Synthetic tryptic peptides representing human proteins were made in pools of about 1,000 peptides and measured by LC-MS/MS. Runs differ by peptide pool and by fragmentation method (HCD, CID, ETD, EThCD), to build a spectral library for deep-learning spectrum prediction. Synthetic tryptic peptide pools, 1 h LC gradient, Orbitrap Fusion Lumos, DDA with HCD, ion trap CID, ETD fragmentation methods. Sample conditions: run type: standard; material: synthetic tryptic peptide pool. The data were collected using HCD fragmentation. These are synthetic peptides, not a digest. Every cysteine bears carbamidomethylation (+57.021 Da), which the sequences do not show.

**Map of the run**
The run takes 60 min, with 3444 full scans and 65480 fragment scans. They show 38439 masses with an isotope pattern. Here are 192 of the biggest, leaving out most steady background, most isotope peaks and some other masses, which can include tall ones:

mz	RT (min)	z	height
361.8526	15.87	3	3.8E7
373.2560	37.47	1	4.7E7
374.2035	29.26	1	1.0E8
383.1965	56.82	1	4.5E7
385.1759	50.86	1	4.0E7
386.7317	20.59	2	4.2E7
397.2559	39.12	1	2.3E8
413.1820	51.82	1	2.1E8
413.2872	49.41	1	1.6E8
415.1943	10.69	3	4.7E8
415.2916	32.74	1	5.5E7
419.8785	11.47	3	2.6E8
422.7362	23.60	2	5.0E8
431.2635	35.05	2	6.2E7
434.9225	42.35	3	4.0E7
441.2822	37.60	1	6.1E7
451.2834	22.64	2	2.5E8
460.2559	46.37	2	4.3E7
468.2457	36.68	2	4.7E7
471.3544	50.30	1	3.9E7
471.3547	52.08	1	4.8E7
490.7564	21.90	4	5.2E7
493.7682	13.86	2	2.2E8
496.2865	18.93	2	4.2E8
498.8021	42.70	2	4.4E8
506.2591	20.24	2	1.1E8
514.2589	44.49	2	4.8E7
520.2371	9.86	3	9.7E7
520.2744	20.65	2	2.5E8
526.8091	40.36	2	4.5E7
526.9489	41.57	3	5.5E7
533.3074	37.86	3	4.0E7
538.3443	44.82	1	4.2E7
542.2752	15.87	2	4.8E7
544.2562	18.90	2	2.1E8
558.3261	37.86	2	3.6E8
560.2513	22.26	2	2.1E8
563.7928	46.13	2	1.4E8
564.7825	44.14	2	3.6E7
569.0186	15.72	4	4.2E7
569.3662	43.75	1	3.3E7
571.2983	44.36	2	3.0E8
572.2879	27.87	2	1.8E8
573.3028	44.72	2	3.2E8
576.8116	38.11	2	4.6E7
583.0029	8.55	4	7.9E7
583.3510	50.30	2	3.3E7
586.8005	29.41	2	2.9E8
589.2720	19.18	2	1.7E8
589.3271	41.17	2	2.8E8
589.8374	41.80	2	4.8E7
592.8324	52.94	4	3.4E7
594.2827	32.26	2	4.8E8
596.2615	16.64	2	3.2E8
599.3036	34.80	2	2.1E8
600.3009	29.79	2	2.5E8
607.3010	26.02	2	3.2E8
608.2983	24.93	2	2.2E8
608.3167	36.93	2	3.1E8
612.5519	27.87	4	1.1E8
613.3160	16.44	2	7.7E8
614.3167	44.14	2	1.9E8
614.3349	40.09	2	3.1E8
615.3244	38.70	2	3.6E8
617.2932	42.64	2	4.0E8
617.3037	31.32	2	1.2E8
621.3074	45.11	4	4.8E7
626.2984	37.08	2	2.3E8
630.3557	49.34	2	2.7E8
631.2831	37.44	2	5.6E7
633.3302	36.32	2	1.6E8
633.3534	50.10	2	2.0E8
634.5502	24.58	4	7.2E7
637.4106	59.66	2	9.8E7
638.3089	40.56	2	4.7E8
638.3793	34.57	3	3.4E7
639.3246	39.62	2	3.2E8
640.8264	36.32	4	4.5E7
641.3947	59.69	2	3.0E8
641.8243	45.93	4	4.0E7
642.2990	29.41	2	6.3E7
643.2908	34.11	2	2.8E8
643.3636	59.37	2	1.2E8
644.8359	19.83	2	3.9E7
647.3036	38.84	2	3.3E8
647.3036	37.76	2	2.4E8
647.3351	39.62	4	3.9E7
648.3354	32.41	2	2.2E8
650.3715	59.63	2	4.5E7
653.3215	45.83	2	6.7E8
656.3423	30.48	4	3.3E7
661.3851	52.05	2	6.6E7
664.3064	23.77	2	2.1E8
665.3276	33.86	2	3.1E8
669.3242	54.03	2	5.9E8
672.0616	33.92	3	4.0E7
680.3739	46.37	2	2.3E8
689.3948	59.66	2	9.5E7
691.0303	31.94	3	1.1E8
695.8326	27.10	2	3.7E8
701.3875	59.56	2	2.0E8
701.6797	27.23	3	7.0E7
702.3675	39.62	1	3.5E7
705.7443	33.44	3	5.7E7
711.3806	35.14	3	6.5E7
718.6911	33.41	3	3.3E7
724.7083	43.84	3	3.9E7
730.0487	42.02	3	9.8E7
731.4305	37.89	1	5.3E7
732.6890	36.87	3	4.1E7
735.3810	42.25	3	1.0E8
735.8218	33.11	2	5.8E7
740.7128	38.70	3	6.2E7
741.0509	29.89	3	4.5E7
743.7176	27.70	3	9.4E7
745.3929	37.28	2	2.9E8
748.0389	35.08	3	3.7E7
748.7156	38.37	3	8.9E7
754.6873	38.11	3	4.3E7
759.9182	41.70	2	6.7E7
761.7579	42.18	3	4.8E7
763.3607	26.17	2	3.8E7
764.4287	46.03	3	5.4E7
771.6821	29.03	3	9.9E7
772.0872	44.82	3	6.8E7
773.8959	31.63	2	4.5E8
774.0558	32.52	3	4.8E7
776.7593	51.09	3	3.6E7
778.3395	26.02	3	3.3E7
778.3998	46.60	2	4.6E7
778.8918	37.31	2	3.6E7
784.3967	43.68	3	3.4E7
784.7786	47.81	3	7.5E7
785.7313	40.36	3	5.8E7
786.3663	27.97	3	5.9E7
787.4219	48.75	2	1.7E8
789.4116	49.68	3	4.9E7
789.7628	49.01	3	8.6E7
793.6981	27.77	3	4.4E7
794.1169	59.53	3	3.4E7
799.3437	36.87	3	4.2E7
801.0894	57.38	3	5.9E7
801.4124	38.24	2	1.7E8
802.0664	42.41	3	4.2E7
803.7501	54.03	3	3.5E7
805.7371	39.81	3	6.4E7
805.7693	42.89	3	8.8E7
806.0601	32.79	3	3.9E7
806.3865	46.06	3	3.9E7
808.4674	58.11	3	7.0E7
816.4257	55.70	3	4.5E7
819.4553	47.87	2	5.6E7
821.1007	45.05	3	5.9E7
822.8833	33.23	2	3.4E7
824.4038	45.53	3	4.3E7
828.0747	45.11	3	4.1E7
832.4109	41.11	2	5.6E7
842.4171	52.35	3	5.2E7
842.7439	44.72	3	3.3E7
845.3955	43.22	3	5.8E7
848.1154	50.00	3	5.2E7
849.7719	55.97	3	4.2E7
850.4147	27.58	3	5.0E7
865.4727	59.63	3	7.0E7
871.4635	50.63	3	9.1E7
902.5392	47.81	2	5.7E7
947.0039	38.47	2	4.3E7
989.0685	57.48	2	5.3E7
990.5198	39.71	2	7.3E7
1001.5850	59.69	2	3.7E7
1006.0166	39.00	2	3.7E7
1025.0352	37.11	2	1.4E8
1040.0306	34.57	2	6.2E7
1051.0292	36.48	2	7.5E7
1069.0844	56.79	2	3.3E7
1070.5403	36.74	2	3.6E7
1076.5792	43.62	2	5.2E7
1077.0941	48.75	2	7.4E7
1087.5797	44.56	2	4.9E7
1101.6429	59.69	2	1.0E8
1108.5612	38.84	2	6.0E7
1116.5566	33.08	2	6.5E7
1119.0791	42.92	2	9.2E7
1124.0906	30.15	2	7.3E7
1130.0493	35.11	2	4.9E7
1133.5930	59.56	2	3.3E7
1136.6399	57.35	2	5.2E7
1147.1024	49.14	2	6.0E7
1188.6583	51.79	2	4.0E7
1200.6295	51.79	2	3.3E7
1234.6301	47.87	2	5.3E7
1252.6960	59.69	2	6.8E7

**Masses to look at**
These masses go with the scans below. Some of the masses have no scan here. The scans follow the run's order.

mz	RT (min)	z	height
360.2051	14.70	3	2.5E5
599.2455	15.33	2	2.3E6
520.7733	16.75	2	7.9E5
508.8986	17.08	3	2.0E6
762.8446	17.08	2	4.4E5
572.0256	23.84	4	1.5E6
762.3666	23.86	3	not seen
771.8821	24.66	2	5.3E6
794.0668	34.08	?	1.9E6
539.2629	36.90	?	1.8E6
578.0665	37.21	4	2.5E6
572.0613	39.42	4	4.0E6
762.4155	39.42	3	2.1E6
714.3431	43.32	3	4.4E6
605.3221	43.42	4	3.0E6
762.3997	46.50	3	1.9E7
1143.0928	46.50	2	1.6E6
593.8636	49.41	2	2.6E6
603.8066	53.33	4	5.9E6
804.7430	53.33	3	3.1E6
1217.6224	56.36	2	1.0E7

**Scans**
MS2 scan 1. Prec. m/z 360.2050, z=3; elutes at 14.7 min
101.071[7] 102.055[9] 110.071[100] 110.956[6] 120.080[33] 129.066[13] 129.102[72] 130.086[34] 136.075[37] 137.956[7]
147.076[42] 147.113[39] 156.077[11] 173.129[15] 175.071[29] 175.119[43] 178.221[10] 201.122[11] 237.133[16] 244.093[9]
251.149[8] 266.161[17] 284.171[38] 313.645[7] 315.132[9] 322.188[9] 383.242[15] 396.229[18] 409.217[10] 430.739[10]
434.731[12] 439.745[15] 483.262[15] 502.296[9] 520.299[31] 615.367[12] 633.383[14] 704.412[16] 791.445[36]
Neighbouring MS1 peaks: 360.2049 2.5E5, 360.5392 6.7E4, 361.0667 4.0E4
What each peak is:
  147.11 y1+
  284.17 y2+
  383.24 y3+
  520.30 y4+
  633.38 y5+
  704.41 y6+
  791.45 y7+
  396.23 y7++
  439.75 y8++
  483.26 y9++
  201.12 b2+
  129.10 y1-H2O+
  130.09 y1-NH3+
  266.16 y2-H2O+
  430.74 y8-H2O++
  173.13 a2+
  147.08 internal SS-CO
  175.07 internal SS
  237.13 internal HV
  251.15 internal LH
  322.19 internal ALH
  409.22 internal SALH
  110.07 imm. H
Likeliest peptide: LSSSALHVHK
ID confidence: almost certain
Other contenders: none

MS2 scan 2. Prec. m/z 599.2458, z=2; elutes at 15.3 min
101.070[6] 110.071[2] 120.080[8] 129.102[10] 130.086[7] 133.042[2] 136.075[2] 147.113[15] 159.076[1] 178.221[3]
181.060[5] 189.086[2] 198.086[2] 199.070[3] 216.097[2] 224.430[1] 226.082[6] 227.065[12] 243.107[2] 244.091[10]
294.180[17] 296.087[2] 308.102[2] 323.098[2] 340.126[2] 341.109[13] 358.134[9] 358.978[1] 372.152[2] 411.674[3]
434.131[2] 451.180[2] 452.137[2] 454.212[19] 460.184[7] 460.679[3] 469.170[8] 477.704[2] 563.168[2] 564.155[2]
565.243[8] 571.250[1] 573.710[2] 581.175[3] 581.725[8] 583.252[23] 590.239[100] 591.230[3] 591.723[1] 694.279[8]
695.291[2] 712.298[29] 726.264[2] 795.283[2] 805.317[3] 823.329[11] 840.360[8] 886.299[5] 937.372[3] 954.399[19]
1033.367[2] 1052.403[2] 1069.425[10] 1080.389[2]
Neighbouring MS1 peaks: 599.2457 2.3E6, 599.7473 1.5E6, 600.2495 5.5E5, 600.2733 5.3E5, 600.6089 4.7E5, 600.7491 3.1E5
What each peak is:
  147.11 y1+
  294.18 y2+
  454.21 y3+
  583.25 y4+
  712.30 y5+
  840.36 y6+
  954.40 y7+
  477.70 y7++
  1069.43 y8+
  244.09 b2+
  358.13 b3+
  129.10 y1-H2O+
  130.09 y1-NH3+
  565.24 y4-H2O+
  694.28 y5-H2O+
  823.33 y6-NH3+
  411.67 y6-H2O++
  937.37 y7-NH3+
  1052.40 y8-NH3+
  226.08 b2-H2O+
  227.07 b2-NH3+
  340.13 b3-H2O+
  341.11 b3-NH3+
  469.17 b4-NH3+
  726.26 b6-H2O+
  886.30 b7-H2O+
  1033.37 b8-H2O+
  101.07 a1+
  216.10 a2+
  590.24 prec-H2O++
  243.11 internal NQ
  308.10 internal CF
  372.15 internal NQE
  120.08 imm. F
  133.04 imm. C(cam)
  695.29 y5-H2O+ 13C
Likeliest peptide: QDNQEECFK
ID confidence: almost certain
Other contenders: none

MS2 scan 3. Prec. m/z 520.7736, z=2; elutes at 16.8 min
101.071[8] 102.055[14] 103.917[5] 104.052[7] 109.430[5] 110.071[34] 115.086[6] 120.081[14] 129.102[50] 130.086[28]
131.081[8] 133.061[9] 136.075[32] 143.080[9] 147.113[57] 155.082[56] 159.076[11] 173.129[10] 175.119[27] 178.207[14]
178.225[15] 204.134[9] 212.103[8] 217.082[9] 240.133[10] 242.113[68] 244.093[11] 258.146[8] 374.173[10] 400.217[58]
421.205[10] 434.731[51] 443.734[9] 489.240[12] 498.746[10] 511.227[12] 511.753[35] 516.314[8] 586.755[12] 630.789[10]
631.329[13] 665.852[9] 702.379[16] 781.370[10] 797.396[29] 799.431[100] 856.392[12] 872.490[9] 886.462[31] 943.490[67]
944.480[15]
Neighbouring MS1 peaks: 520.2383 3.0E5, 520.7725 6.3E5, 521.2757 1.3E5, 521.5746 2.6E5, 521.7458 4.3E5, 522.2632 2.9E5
What each peak is:
  147.11 y1+
  516.31 y5+
  702.38 y7+
  799.43 y8+
  400.22 y8++
  886.46 y9+
  443.73 y9++
  943.49 y10+
  155.08 b2+
  242.11 b3+
  129.10 y1-H2O+
  130.09 y1-NH3+
  434.73 y9-H2O++
  115.09 internal AA-CO
  143.08 internal AA
  944.48 y10+ 13C
Likeliest peptide: PGSPADNAALK
ID confidence: almost certain
Other contenders: none

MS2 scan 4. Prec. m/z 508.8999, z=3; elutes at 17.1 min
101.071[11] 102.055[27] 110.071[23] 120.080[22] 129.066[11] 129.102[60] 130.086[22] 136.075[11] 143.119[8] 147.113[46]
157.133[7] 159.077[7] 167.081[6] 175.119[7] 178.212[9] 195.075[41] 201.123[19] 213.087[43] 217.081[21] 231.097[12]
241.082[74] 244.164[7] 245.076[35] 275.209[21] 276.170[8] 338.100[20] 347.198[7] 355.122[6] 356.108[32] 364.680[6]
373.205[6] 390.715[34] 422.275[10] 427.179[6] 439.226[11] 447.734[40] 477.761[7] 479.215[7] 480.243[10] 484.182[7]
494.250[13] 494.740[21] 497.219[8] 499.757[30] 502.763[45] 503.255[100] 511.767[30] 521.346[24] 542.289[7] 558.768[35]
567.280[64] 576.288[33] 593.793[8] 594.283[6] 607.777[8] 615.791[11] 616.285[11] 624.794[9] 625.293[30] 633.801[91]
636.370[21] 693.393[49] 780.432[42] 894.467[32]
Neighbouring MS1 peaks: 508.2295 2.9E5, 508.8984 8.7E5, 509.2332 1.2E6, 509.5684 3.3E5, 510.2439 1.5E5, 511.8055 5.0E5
What each peak is:
  147.11 y1+
  275.21 y2+
  422.28 y3+
  521.35 y4+
  636.37 y5+
  693.39 y6+
  347.20 y6++
  780.43 y7+
  390.72 y7++
  894.47 y8+
  447.73 y8++
  511.77 y9++
  576.29 y10++
  633.80 y11++
  129.10 y1-H2O+
  130.09 y1-NH3+
  439.23 y8-NH3++
  502.76 y9-H2O++
  503.26 y9-NH3++
  567.28 y10-H2O++
  624.79 y11-H2O++
  625.29 y11-NH3++
  241.08 b2-H2O+
  356.11 b3-H2O+
  102.06 a1+
  231.10 a2+
  217.08 internal ED-CO
  245.08 internal ED
  276.17 internal FK
  101.07 imm. Q
  120.08 imm. F
Likeliest peptide: EEDEQNSGDVFKK
ID confidence: almost certain
Other contenders: none

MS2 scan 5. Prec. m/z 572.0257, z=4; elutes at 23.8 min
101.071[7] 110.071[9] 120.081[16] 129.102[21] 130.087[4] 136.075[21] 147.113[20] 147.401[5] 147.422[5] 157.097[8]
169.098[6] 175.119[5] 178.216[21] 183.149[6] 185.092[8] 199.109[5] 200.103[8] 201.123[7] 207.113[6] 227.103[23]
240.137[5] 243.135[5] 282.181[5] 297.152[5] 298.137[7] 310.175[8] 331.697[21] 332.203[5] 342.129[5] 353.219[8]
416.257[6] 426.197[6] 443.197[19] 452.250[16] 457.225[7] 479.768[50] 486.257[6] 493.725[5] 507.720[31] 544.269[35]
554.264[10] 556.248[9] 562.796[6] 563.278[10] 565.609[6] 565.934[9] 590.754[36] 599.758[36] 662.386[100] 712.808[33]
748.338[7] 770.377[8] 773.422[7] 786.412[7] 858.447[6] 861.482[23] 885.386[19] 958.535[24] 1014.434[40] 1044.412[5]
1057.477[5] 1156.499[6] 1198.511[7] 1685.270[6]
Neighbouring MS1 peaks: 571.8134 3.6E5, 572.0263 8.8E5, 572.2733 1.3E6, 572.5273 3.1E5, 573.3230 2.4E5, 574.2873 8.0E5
What each peak is:
  147.11 y1+
  310.18 y2+
  452.25 y4+
  662.39 y6+
  331.70 y6++
  861.48 y8+
  457.23 b3+
  544.27 b4+
  885.39 b7+
  443.20 b7++
  1014.43 b8+
  507.72 b8++
  556.25 b9++
  1198.51 b10+
  599.76 b10++
  712.81 b12++
  748.34 b13++
  129.10 y1-H2O+
  130.09 y1-NH3+
  773.42 y7-NH3+
  590.75 b10-H2O++
  157.10 internal SP-CO
  185.09 internal SP
  199.11 internal PE-CO
  200.10 internal AQ
  227.10 internal PE
  282.18 internal PIA
  297.15 internal AQP
  298.14 internal PEA
  342.13 internal PED
  353.22 internal PIAA
  426.20 internal PEAQ
  101.07 imm. Q
  110.07 imm. H
  136.08 imm. Y
  332.20 y6++ 13C
Likeliest peptide: RHYSPEDEPSPEAQPIAAYK
ID confidence: almost certain
Other contenders: none

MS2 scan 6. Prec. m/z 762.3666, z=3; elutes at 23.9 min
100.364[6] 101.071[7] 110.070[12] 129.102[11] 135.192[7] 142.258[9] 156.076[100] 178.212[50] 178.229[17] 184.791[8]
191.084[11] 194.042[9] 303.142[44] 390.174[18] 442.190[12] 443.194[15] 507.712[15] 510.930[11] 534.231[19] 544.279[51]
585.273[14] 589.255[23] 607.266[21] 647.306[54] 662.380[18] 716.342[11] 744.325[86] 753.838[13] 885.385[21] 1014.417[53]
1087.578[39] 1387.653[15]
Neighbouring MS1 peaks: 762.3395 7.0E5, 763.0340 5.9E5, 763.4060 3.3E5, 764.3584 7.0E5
Same neutral mass as scan 5, at another charge and at about the same time. Recurring here: that scan's b7+, b7++, b8+, b8++ and y6+.
What each peak is:
  662.38 y6+
  1087.58 y10+
  885.39 b7+
  443.19 b7++
  1014.42 b8+
  507.71 b8++
  129.10 y1-H2O+
  101.07 imm. Q
  110.07 imm. H
Likeliest peptide: RHYSPEDEPSPEAQPIAAYK
ID confidence: highly likely
Other contenders: none

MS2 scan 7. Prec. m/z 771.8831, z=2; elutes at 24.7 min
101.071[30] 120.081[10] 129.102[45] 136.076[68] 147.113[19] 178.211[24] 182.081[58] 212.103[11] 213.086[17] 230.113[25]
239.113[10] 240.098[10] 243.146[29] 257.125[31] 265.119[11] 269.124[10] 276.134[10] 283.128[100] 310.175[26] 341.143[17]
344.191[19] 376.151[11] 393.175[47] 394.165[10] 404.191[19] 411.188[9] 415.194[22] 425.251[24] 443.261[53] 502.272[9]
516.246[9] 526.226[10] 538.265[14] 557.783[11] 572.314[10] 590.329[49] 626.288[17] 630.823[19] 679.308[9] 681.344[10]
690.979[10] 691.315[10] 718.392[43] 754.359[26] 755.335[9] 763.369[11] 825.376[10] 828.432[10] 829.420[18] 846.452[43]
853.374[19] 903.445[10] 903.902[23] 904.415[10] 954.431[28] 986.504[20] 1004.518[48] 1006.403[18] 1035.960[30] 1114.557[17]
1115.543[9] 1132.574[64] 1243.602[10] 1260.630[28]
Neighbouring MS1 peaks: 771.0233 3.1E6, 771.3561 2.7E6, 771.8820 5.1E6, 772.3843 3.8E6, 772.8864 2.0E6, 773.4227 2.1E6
What each peak is:
  182.08 y1+
  283.13 y2+
  411.19 y3+
  825.38 y7+
  243.15 b2+
  344.19 b3+
  443.26 b4+
  590.33 b5+
  718.39 b6+
  846.45 b7+
  1004.52 b9+
  1132.57 b10+
  1260.63 b11+
  630.82 b11++
  681.34 b12++
  265.12 y2-H2O+
  393.18 y3-H2O+
  394.17 y3-NH3+
  679.31 y6-H2O+
  425.25 b4-H2O+
  572.31 b5-H2O+
  828.43 b7-H2O+
  829.42 b7-NH3+
  986.50 b9-H2O+
  1114.56 b10-H2O+
  1115.54 b10-NH3+
  557.78 b10-H2O++
  1243.60 b11-NH3+
  763.37 prec-NH3++
  212.10 internal TQ-H2O
  230.11 internal TQ
  257.13 internal QQ
  276.13 internal FQ
  404.19 internal FQQ
  415.19 internal QQGT
  101.07 imm. Q
  120.08 imm. F
  136.08 imm. Y
Likeliest peptide: KNTVFQQGTQQTY
ID confidence: almost certain
Other contenders: none

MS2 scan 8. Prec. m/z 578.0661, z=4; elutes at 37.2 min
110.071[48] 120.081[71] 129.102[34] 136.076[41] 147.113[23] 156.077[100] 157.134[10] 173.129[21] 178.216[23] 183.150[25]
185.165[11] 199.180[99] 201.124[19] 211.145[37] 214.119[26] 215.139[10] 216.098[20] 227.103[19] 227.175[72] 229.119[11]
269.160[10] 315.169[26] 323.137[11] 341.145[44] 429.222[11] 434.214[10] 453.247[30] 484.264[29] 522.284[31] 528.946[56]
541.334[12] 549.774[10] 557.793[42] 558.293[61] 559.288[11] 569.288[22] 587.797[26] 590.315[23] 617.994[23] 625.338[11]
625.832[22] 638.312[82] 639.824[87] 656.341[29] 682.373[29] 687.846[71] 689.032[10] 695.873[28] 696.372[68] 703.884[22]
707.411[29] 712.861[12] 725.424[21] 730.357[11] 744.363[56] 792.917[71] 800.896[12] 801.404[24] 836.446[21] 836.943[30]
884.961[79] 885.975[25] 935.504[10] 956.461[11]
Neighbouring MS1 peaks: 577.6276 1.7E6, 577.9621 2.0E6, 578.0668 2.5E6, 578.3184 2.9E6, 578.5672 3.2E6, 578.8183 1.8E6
What each peak is:
  156.08 y1+
  269.16 y2+
  453.25 y4+
  730.36 y6+
  434.21 y7++
  559.29 y9++
  587.80 y10++
  638.31 y11++
  687.85 y12++
  792.92 y14++
  528.95 y14+++
  836.45 y15++
  884.96 y16++
  590.32 y16+++
  935.50 y17++
  227.18 b2+
  541.33 b5+
  725.42 b7+
  707.41 b7-H2O+
  199.18 a2+
  173.13 internal VT-CO
  183.15 internal PL-CO
  201.12 internal VT
  211.15 internal PL
  214.12 internal VN
  216.10 internal NT
  315.17 internal VNT
  110.07 imm. H
  136.08 imm. Y
  836.94 y15++ 13C
Likeliest peptide: ILVNTPSPLVTGLHHYNPSIH
ID confidence: almost certain
Other contenders: none

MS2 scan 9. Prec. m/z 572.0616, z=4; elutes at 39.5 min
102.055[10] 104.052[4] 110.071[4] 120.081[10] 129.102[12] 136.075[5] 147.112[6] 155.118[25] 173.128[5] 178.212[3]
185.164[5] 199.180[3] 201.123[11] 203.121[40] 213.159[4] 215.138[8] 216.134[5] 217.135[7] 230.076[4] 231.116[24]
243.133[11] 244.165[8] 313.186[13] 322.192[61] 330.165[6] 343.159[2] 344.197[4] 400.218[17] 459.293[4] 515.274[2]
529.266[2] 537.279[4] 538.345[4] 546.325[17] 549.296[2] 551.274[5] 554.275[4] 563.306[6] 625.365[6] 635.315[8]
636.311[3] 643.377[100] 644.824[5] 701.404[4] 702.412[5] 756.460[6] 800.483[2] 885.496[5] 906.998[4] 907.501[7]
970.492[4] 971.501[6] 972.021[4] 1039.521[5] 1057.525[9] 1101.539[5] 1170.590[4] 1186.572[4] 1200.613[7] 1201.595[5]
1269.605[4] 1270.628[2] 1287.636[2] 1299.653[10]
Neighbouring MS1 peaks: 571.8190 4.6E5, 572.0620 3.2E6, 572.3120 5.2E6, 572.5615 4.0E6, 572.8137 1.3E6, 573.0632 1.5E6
What each peak is:
  147.11 y1+
  244.17 y2+
  459.29 y4+
  546.33 y5+
  643.38 y6+
  322.19 y6++
  756.46 y7+
  885.50 y8+
  907.00 y16++
  231.12 b2+
  344.20 b3+
  1101.54 b9+
  551.27 b9++
  1200.61 b10+
  1287.64 b11+
  129.10 y1-H2O+
  625.37 y6-H2O+
  313.19 y6-H2O++
  1270.63 b11-NH3+
  635.32 b11-H2O++
  203.12 a2+
  173.13 internal SL-CO
  185.16 internal LV-CO
  201.12 internal SL
  213.16 internal LV
  215.14 internal LE-CO
  216.13 internal SK
  243.13 internal LE
  330.17 internal SLE
  400.22 internal PSSK
  102.06 imm. E
  104.05 imm. M
  110.07 imm. H
  136.08 imm. Y
  907.50 y16++ 13C
Likeliest peptide: VMLETYNHLVSLEIPSSKPK
ID confidence: almost certain
Other contenders: none

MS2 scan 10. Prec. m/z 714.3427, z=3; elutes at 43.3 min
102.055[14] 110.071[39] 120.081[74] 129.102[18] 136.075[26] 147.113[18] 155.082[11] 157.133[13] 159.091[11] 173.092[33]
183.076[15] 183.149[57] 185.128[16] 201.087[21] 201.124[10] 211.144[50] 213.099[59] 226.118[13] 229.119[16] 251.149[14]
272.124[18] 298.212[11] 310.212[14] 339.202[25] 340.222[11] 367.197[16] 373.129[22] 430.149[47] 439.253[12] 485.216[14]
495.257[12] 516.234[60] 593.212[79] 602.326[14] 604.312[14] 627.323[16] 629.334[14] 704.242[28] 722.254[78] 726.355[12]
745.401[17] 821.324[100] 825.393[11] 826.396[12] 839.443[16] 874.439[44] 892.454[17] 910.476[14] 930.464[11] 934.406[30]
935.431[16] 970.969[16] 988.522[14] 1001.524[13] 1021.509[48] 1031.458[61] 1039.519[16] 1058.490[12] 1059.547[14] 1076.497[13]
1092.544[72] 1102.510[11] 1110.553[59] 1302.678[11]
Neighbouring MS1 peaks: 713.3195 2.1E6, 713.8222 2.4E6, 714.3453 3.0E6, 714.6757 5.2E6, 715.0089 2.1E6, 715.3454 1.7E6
What each peak is:
  213.10 y2+
  373.13 y3+
  430.15 y4+
  593.21 y5+
  722.25 y6+
  821.32 y7+
  934.41 y8+
  1031.46 y9+
  516.23 y9++
  1102.51 y10+
  970.97 y17++
  201.09 b2+
  272.12 b3+
  892.45 b8+
  1039.52 b9+
  1110.55 b10+
  604.31 b11++
  704.24 y6-H2O+
  183.08 b2-H2O+
  367.20 b4-H2O+
  495.26 b5-H2O+
  745.40 b7-H2O+
  874.44 b8-H2O+
  1021.51 b9-H2O+
  1092.54 b10-H2O+
  1302.68 b12-H2O+
  102.06 a1+
  173.09 a2+
  157.13 internal AI-CO
  183.15 internal PL-CO
  185.13 internal AI
  201.12 internal VE-CO
  211.14 internal PL
  229.12 internal VE
  251.15 internal LH
  310.21 internal PLV
  439.25 internal PLVE
  485.22 internal HEFA
  602.33 internal PLVEY
  110.07 imm. H
  120.08 imm. F
  136.08 imm. Y
Likeliest peptide: EAAIQLHEFAPLVEYGCHG
ID confidence: almost certain
Other contenders: none

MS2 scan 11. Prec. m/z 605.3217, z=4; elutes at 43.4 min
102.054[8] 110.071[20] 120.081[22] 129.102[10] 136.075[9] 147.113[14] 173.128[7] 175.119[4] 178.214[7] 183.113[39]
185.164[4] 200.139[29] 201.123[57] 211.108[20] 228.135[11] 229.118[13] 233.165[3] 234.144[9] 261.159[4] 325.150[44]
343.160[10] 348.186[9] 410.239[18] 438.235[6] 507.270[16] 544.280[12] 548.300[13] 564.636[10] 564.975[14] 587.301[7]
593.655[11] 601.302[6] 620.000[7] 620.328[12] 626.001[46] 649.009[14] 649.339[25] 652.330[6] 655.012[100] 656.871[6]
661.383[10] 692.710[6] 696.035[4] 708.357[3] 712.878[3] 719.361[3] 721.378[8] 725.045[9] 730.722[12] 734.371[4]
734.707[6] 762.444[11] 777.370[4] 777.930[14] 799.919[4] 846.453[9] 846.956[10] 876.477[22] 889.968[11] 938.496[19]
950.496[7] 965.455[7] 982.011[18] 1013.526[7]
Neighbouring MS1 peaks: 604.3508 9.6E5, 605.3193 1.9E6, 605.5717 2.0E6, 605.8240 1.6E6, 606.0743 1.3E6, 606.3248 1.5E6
What each peak is:
  147.11 y1+
  234.14 y2+
  348.19 y3+
  548.30 y5+
  661.38 y6+
  762.44 y7+
  876.48 y8+
  1013.53 y9+
  507.27 y9++
  656.87 y12++
  721.38 y13++
  777.93 y14++
  846.45 y15++
  564.64 y15+++
  889.97 y16++
  593.66 y16+++
  938.50 y17++
  626.00 y17+++
  982.01 y18++
  655.01 y18+++
  692.71 y19+++
  730.72 y20+++
  229.12 b2+
  343.16 b3+
  129.10 y1-H2O+
  712.88 y13-NH3++
  211.11 b2-H2O+
  325.15 b3-H2O+
  102.05 a1+
  201.12 a2+
  200.14 internal NI-CO
  228.14 internal NI
  110.07 imm. H
  564.98 y15+++ 13C
  846.96 y15++ 13C
Likeliest peptide: EVNISPSHLESVLHNTISINSK
ID confidence: almost certain
Other contenders: none

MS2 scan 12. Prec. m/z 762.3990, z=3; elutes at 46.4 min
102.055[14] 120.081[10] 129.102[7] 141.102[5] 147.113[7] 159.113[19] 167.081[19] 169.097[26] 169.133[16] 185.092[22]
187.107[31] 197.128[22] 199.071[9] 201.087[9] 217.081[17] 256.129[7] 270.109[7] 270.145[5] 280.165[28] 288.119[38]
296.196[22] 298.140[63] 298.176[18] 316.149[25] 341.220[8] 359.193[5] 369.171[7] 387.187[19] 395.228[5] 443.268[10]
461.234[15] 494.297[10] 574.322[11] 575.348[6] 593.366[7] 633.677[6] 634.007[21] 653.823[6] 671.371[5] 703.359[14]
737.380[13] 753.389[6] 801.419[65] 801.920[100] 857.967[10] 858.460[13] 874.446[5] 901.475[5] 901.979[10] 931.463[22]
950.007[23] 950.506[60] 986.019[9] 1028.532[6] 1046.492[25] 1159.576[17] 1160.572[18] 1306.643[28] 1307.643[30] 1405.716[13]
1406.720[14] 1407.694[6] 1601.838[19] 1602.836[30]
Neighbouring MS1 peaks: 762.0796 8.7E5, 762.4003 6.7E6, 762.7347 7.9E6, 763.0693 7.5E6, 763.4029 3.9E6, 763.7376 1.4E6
What each peak is:
  147.11 y1+
  461.23 y5+
  574.32 y6+
  737.38 y7+
  874.45 y8+
  931.46 y9+
  1046.49 y10+
  1159.58 y11+
  1306.64 y12+
  653.82 y12++
  1405.72 y13+
  703.36 y13++
  1601.84 y15+
  801.42 y15++
  857.97 y16++
  901.48 y17++
  950.01 y18++
  187.11 b2+
  316.15 b3+
  387.19 b4+
  129.10 y1-H2O+
  169.10 b2-H2O+
  298.14 b3-H2O+
  369.17 b4-H2O+
  159.11 a2+
  359.19 a4+
  167.08 internal PS-H2O
  169.13 internal PV-CO
  185.09 internal PS
  197.13 internal PV
  199.07 internal SE-H2O
  201.09 internal EA
  217.08 internal SE
  256.13 internal APS
  270.11 internal SEA-H2O
  280.17 internal PSL-H2O
  288.12 internal SEA
  296.20 internal PVV
  298.18 internal PSL
  395.23 internal PSLP
  443.27 internal PVVF
  494.30 internal PSLPV
  593.37 internal PSLPVV
  671.37 internal PVVFID
  102.06 imm. E
  120.08 imm. F
  801.92 y15++ 13C
  858.46 y16++ 13C
  1160.57 y11+ 13C
  1307.64 y12+ 13C
  1406.72 y13+ 13C
  1602.84 y15+ 13C
Likeliest peptide: VSEAPSLPVVFIDGHYLGGAEK
ID confidence: almost certain
Other contenders: none

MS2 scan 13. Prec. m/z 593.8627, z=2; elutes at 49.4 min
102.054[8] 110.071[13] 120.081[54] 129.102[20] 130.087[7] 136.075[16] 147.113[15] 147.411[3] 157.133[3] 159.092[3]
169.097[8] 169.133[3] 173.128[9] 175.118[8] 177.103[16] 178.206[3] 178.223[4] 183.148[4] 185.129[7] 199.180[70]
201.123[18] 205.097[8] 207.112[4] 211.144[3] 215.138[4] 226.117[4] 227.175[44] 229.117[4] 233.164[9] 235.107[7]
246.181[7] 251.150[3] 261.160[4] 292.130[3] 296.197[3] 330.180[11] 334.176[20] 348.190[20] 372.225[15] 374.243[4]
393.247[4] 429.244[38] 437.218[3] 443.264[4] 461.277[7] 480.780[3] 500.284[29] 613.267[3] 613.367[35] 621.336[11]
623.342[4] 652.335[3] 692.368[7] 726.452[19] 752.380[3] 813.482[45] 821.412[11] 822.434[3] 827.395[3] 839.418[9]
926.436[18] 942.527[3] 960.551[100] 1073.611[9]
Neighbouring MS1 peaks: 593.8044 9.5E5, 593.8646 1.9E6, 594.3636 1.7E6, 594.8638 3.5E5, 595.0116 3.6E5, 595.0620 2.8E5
What each peak is:
  147.11 y1+
  372.23 y3+
  429.24 y4+
  500.28 y5+
  613.37 y6+
  726.45 y7+
  813.48 y8+
  960.55 y9+
  480.78 y9++
  227.18 b2+
  374.24 b3+
  461.28 b4+
  129.10 y1-H2O+
  130.09 y1-NH3+
  443.26 b4-H2O+
  199.18 a2+
  157.13 internal LA-CO
  173.13 internal SL-CO
  185.13 internal LA
  201.12 internal SL
  207.11 internal FS-CO
  226.12 internal PQ
  233.16 internal LF-CO
  235.11 internal FS
  261.16 internal LF
  330.18 internal LFS-H2O
  348.19 internal LFS
  120.08 imm. F
Likeliest peptide: LLFSLLAGPQK
ID confidence: almost certain
Other contenders: none

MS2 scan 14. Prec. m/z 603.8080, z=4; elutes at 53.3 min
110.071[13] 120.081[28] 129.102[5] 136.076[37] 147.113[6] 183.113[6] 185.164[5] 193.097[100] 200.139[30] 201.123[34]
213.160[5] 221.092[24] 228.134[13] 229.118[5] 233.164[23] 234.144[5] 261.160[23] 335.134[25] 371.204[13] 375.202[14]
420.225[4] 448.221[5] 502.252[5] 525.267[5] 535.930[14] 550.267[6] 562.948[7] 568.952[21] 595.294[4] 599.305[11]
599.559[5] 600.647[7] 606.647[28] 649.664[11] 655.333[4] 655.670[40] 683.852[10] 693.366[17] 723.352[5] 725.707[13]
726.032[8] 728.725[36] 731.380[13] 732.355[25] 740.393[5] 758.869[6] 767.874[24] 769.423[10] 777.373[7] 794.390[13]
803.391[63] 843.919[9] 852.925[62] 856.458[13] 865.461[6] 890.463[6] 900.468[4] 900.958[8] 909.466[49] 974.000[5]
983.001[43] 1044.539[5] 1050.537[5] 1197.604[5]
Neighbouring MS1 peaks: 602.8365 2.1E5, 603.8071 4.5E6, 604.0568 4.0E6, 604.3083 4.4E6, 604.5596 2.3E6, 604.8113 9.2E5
What each peak is:
  147.11 y1+
  234.14 y2+
  371.20 y3+
  769.42 y7+
  856.46 y8+
  1050.54 y10+
  1197.60 y11+
  732.36 y13++
  767.87 y14++
  803.39 y15++
  535.93 y15+++
  852.93 y16++
  568.95 y16+++
  909.47 y17++
  606.65 y17+++
  983.00 y18++
  655.67 y18+++
  693.37 y19+++
  731.38 y20+++
  221.09 b2+
  335.13 b3+
  448.22 b4+
  595.29 b5+
  129.10 y1-H2O+
  723.35 y13-H2O++
  758.87 y14-H2O++
  794.39 y15-H2O++
  843.92 y16-H2O++
  900.47 y17-H2O++
  900.96 y17-NH3++
  974.00 y18-H2O++
  193.10 a2+
  420.23 a4+
  183.11 internal SL-H2O
  185.16 internal LV-CO
  200.14 internal NL-CO
  201.12 internal SL
  213.16 internal LV
  228.13 internal NL
  229.12 internal LD
  233.16 internal LF-CO
  261.16 internal LF
  375.20 internal NLF
  110.07 imm. H
  120.08 imm. F
  136.08 imm. Y
Likeliest peptide: GYNLFLVAAHEFGHSLGLDHSK
ID confidence: almost certain
Other contenders: none

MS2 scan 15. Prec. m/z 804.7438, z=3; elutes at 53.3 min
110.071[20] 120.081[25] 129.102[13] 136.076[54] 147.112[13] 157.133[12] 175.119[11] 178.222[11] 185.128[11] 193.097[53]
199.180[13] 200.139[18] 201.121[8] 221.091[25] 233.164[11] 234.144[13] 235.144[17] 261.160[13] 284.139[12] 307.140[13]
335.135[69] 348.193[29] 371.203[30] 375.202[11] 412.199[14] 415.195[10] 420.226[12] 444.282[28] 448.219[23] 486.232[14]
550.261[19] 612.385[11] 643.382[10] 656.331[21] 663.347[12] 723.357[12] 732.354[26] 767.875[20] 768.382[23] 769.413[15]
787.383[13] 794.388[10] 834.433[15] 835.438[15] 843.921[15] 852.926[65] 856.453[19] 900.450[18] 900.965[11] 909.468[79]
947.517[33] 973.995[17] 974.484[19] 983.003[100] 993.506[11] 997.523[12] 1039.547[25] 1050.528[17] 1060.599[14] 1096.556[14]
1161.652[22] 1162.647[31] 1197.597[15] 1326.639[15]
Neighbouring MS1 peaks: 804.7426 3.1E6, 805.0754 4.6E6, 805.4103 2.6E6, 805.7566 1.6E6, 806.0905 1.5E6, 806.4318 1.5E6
The same neutral mass as scan 14, at another charge and at about the same time. The peaks in common include scan 14's y8+, y10+, y11+, y13++, y14++, y16++, y17++ and y18++.
What each peak is:
  147.11 y1+
  234.14 y2+
  371.20 y3+
  486.23 y4+
  656.33 y6+
  769.41 y7+
  856.45 y8+
  993.51 y9+
  1050.53 y10+
  1197.60 y11+
  1326.64 y12+
  732.35 y13++
  767.88 y14++
  852.93 y16++
  909.47 y17++
  983.00 y18++
  1039.55 y19++
  1096.56 y20++
  221.09 b2+
  335.14 b3+
  448.22 b4+
  129.10 y1-H2O+
  723.36 y13-H2O++
  794.39 y15-H2O++
  843.92 y16-H2O++
  900.45 y17-H2O++
  900.97 y17-NH3++
  974.00 y18-H2O++
  974.48 y18-NH3++
  193.10 a2+
  307.14 a3+
  420.23 a4+
  201.12 internal SL
  233.16 internal LF-CO
  261.16 internal LF
  375.20 internal NLF
  110.07 imm. H
  120.08 imm. F
  136.08 imm. Y
  768.38 y14++ 13C
Likeliest peptide: GYNLFLVAAHEFGHSLGLDHSK
ID confidence: almost certain
Other contenders: none

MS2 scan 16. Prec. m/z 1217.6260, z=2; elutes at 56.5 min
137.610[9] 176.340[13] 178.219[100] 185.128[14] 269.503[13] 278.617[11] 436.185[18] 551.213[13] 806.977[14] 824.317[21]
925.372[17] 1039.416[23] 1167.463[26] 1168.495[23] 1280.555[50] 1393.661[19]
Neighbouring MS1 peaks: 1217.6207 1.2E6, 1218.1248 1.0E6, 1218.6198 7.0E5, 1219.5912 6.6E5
What each peak is:
  436.19 y3+
  551.21 y4+
  824.32 y6+
  925.37 y7+
  1039.42 y8+
  1167.46 y9+
  1280.56 y10+
  1393.66 y11+
  185.13 b2+
Likeliest peptide: ALLSQSSLLQLLQNTCLDCEK
ID confidence: highly likely
Other contenders: none

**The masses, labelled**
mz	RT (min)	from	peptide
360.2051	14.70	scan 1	LSSSALHVHK
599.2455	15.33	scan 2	QDNQEECFK
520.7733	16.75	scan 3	PGSPADNAALK
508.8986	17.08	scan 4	EEDEQNSGDVFKK
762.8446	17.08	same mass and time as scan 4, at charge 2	EEDEQNSGDVFKK
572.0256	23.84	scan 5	RHYSPEDEPSPEAQPIAAYK
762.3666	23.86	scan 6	RHYSPEDEPSPEAQPIAAYK
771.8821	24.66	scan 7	KNTVFQQGTQQTY
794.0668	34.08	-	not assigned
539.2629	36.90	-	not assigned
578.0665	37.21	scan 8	ILVNTPSPLVTGLHHYNPSIH
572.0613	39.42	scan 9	VMLETYNHLVSLEIPSSKPK
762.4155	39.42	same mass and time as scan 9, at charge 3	VMLETYNHLVSLEIPSSKPK
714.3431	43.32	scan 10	EAAIQLHEFAPLVEYGCHG
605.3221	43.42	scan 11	EVNISPSHLESVLHNTISINSK
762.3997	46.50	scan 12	VSEAPSLPVVFIDGHYLGGAEK
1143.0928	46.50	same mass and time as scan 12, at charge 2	VSEAPSLPVVFIDGHYLGGAEK
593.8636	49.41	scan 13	LLFSLLAGPQK
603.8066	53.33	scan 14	GYNLFLVAAHEFGHSLGLDHSK
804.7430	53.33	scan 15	GYNLFLVAAHEFGHSLGLDHSK
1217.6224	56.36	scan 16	ALLSQSSLLQLLQNTCLDCEK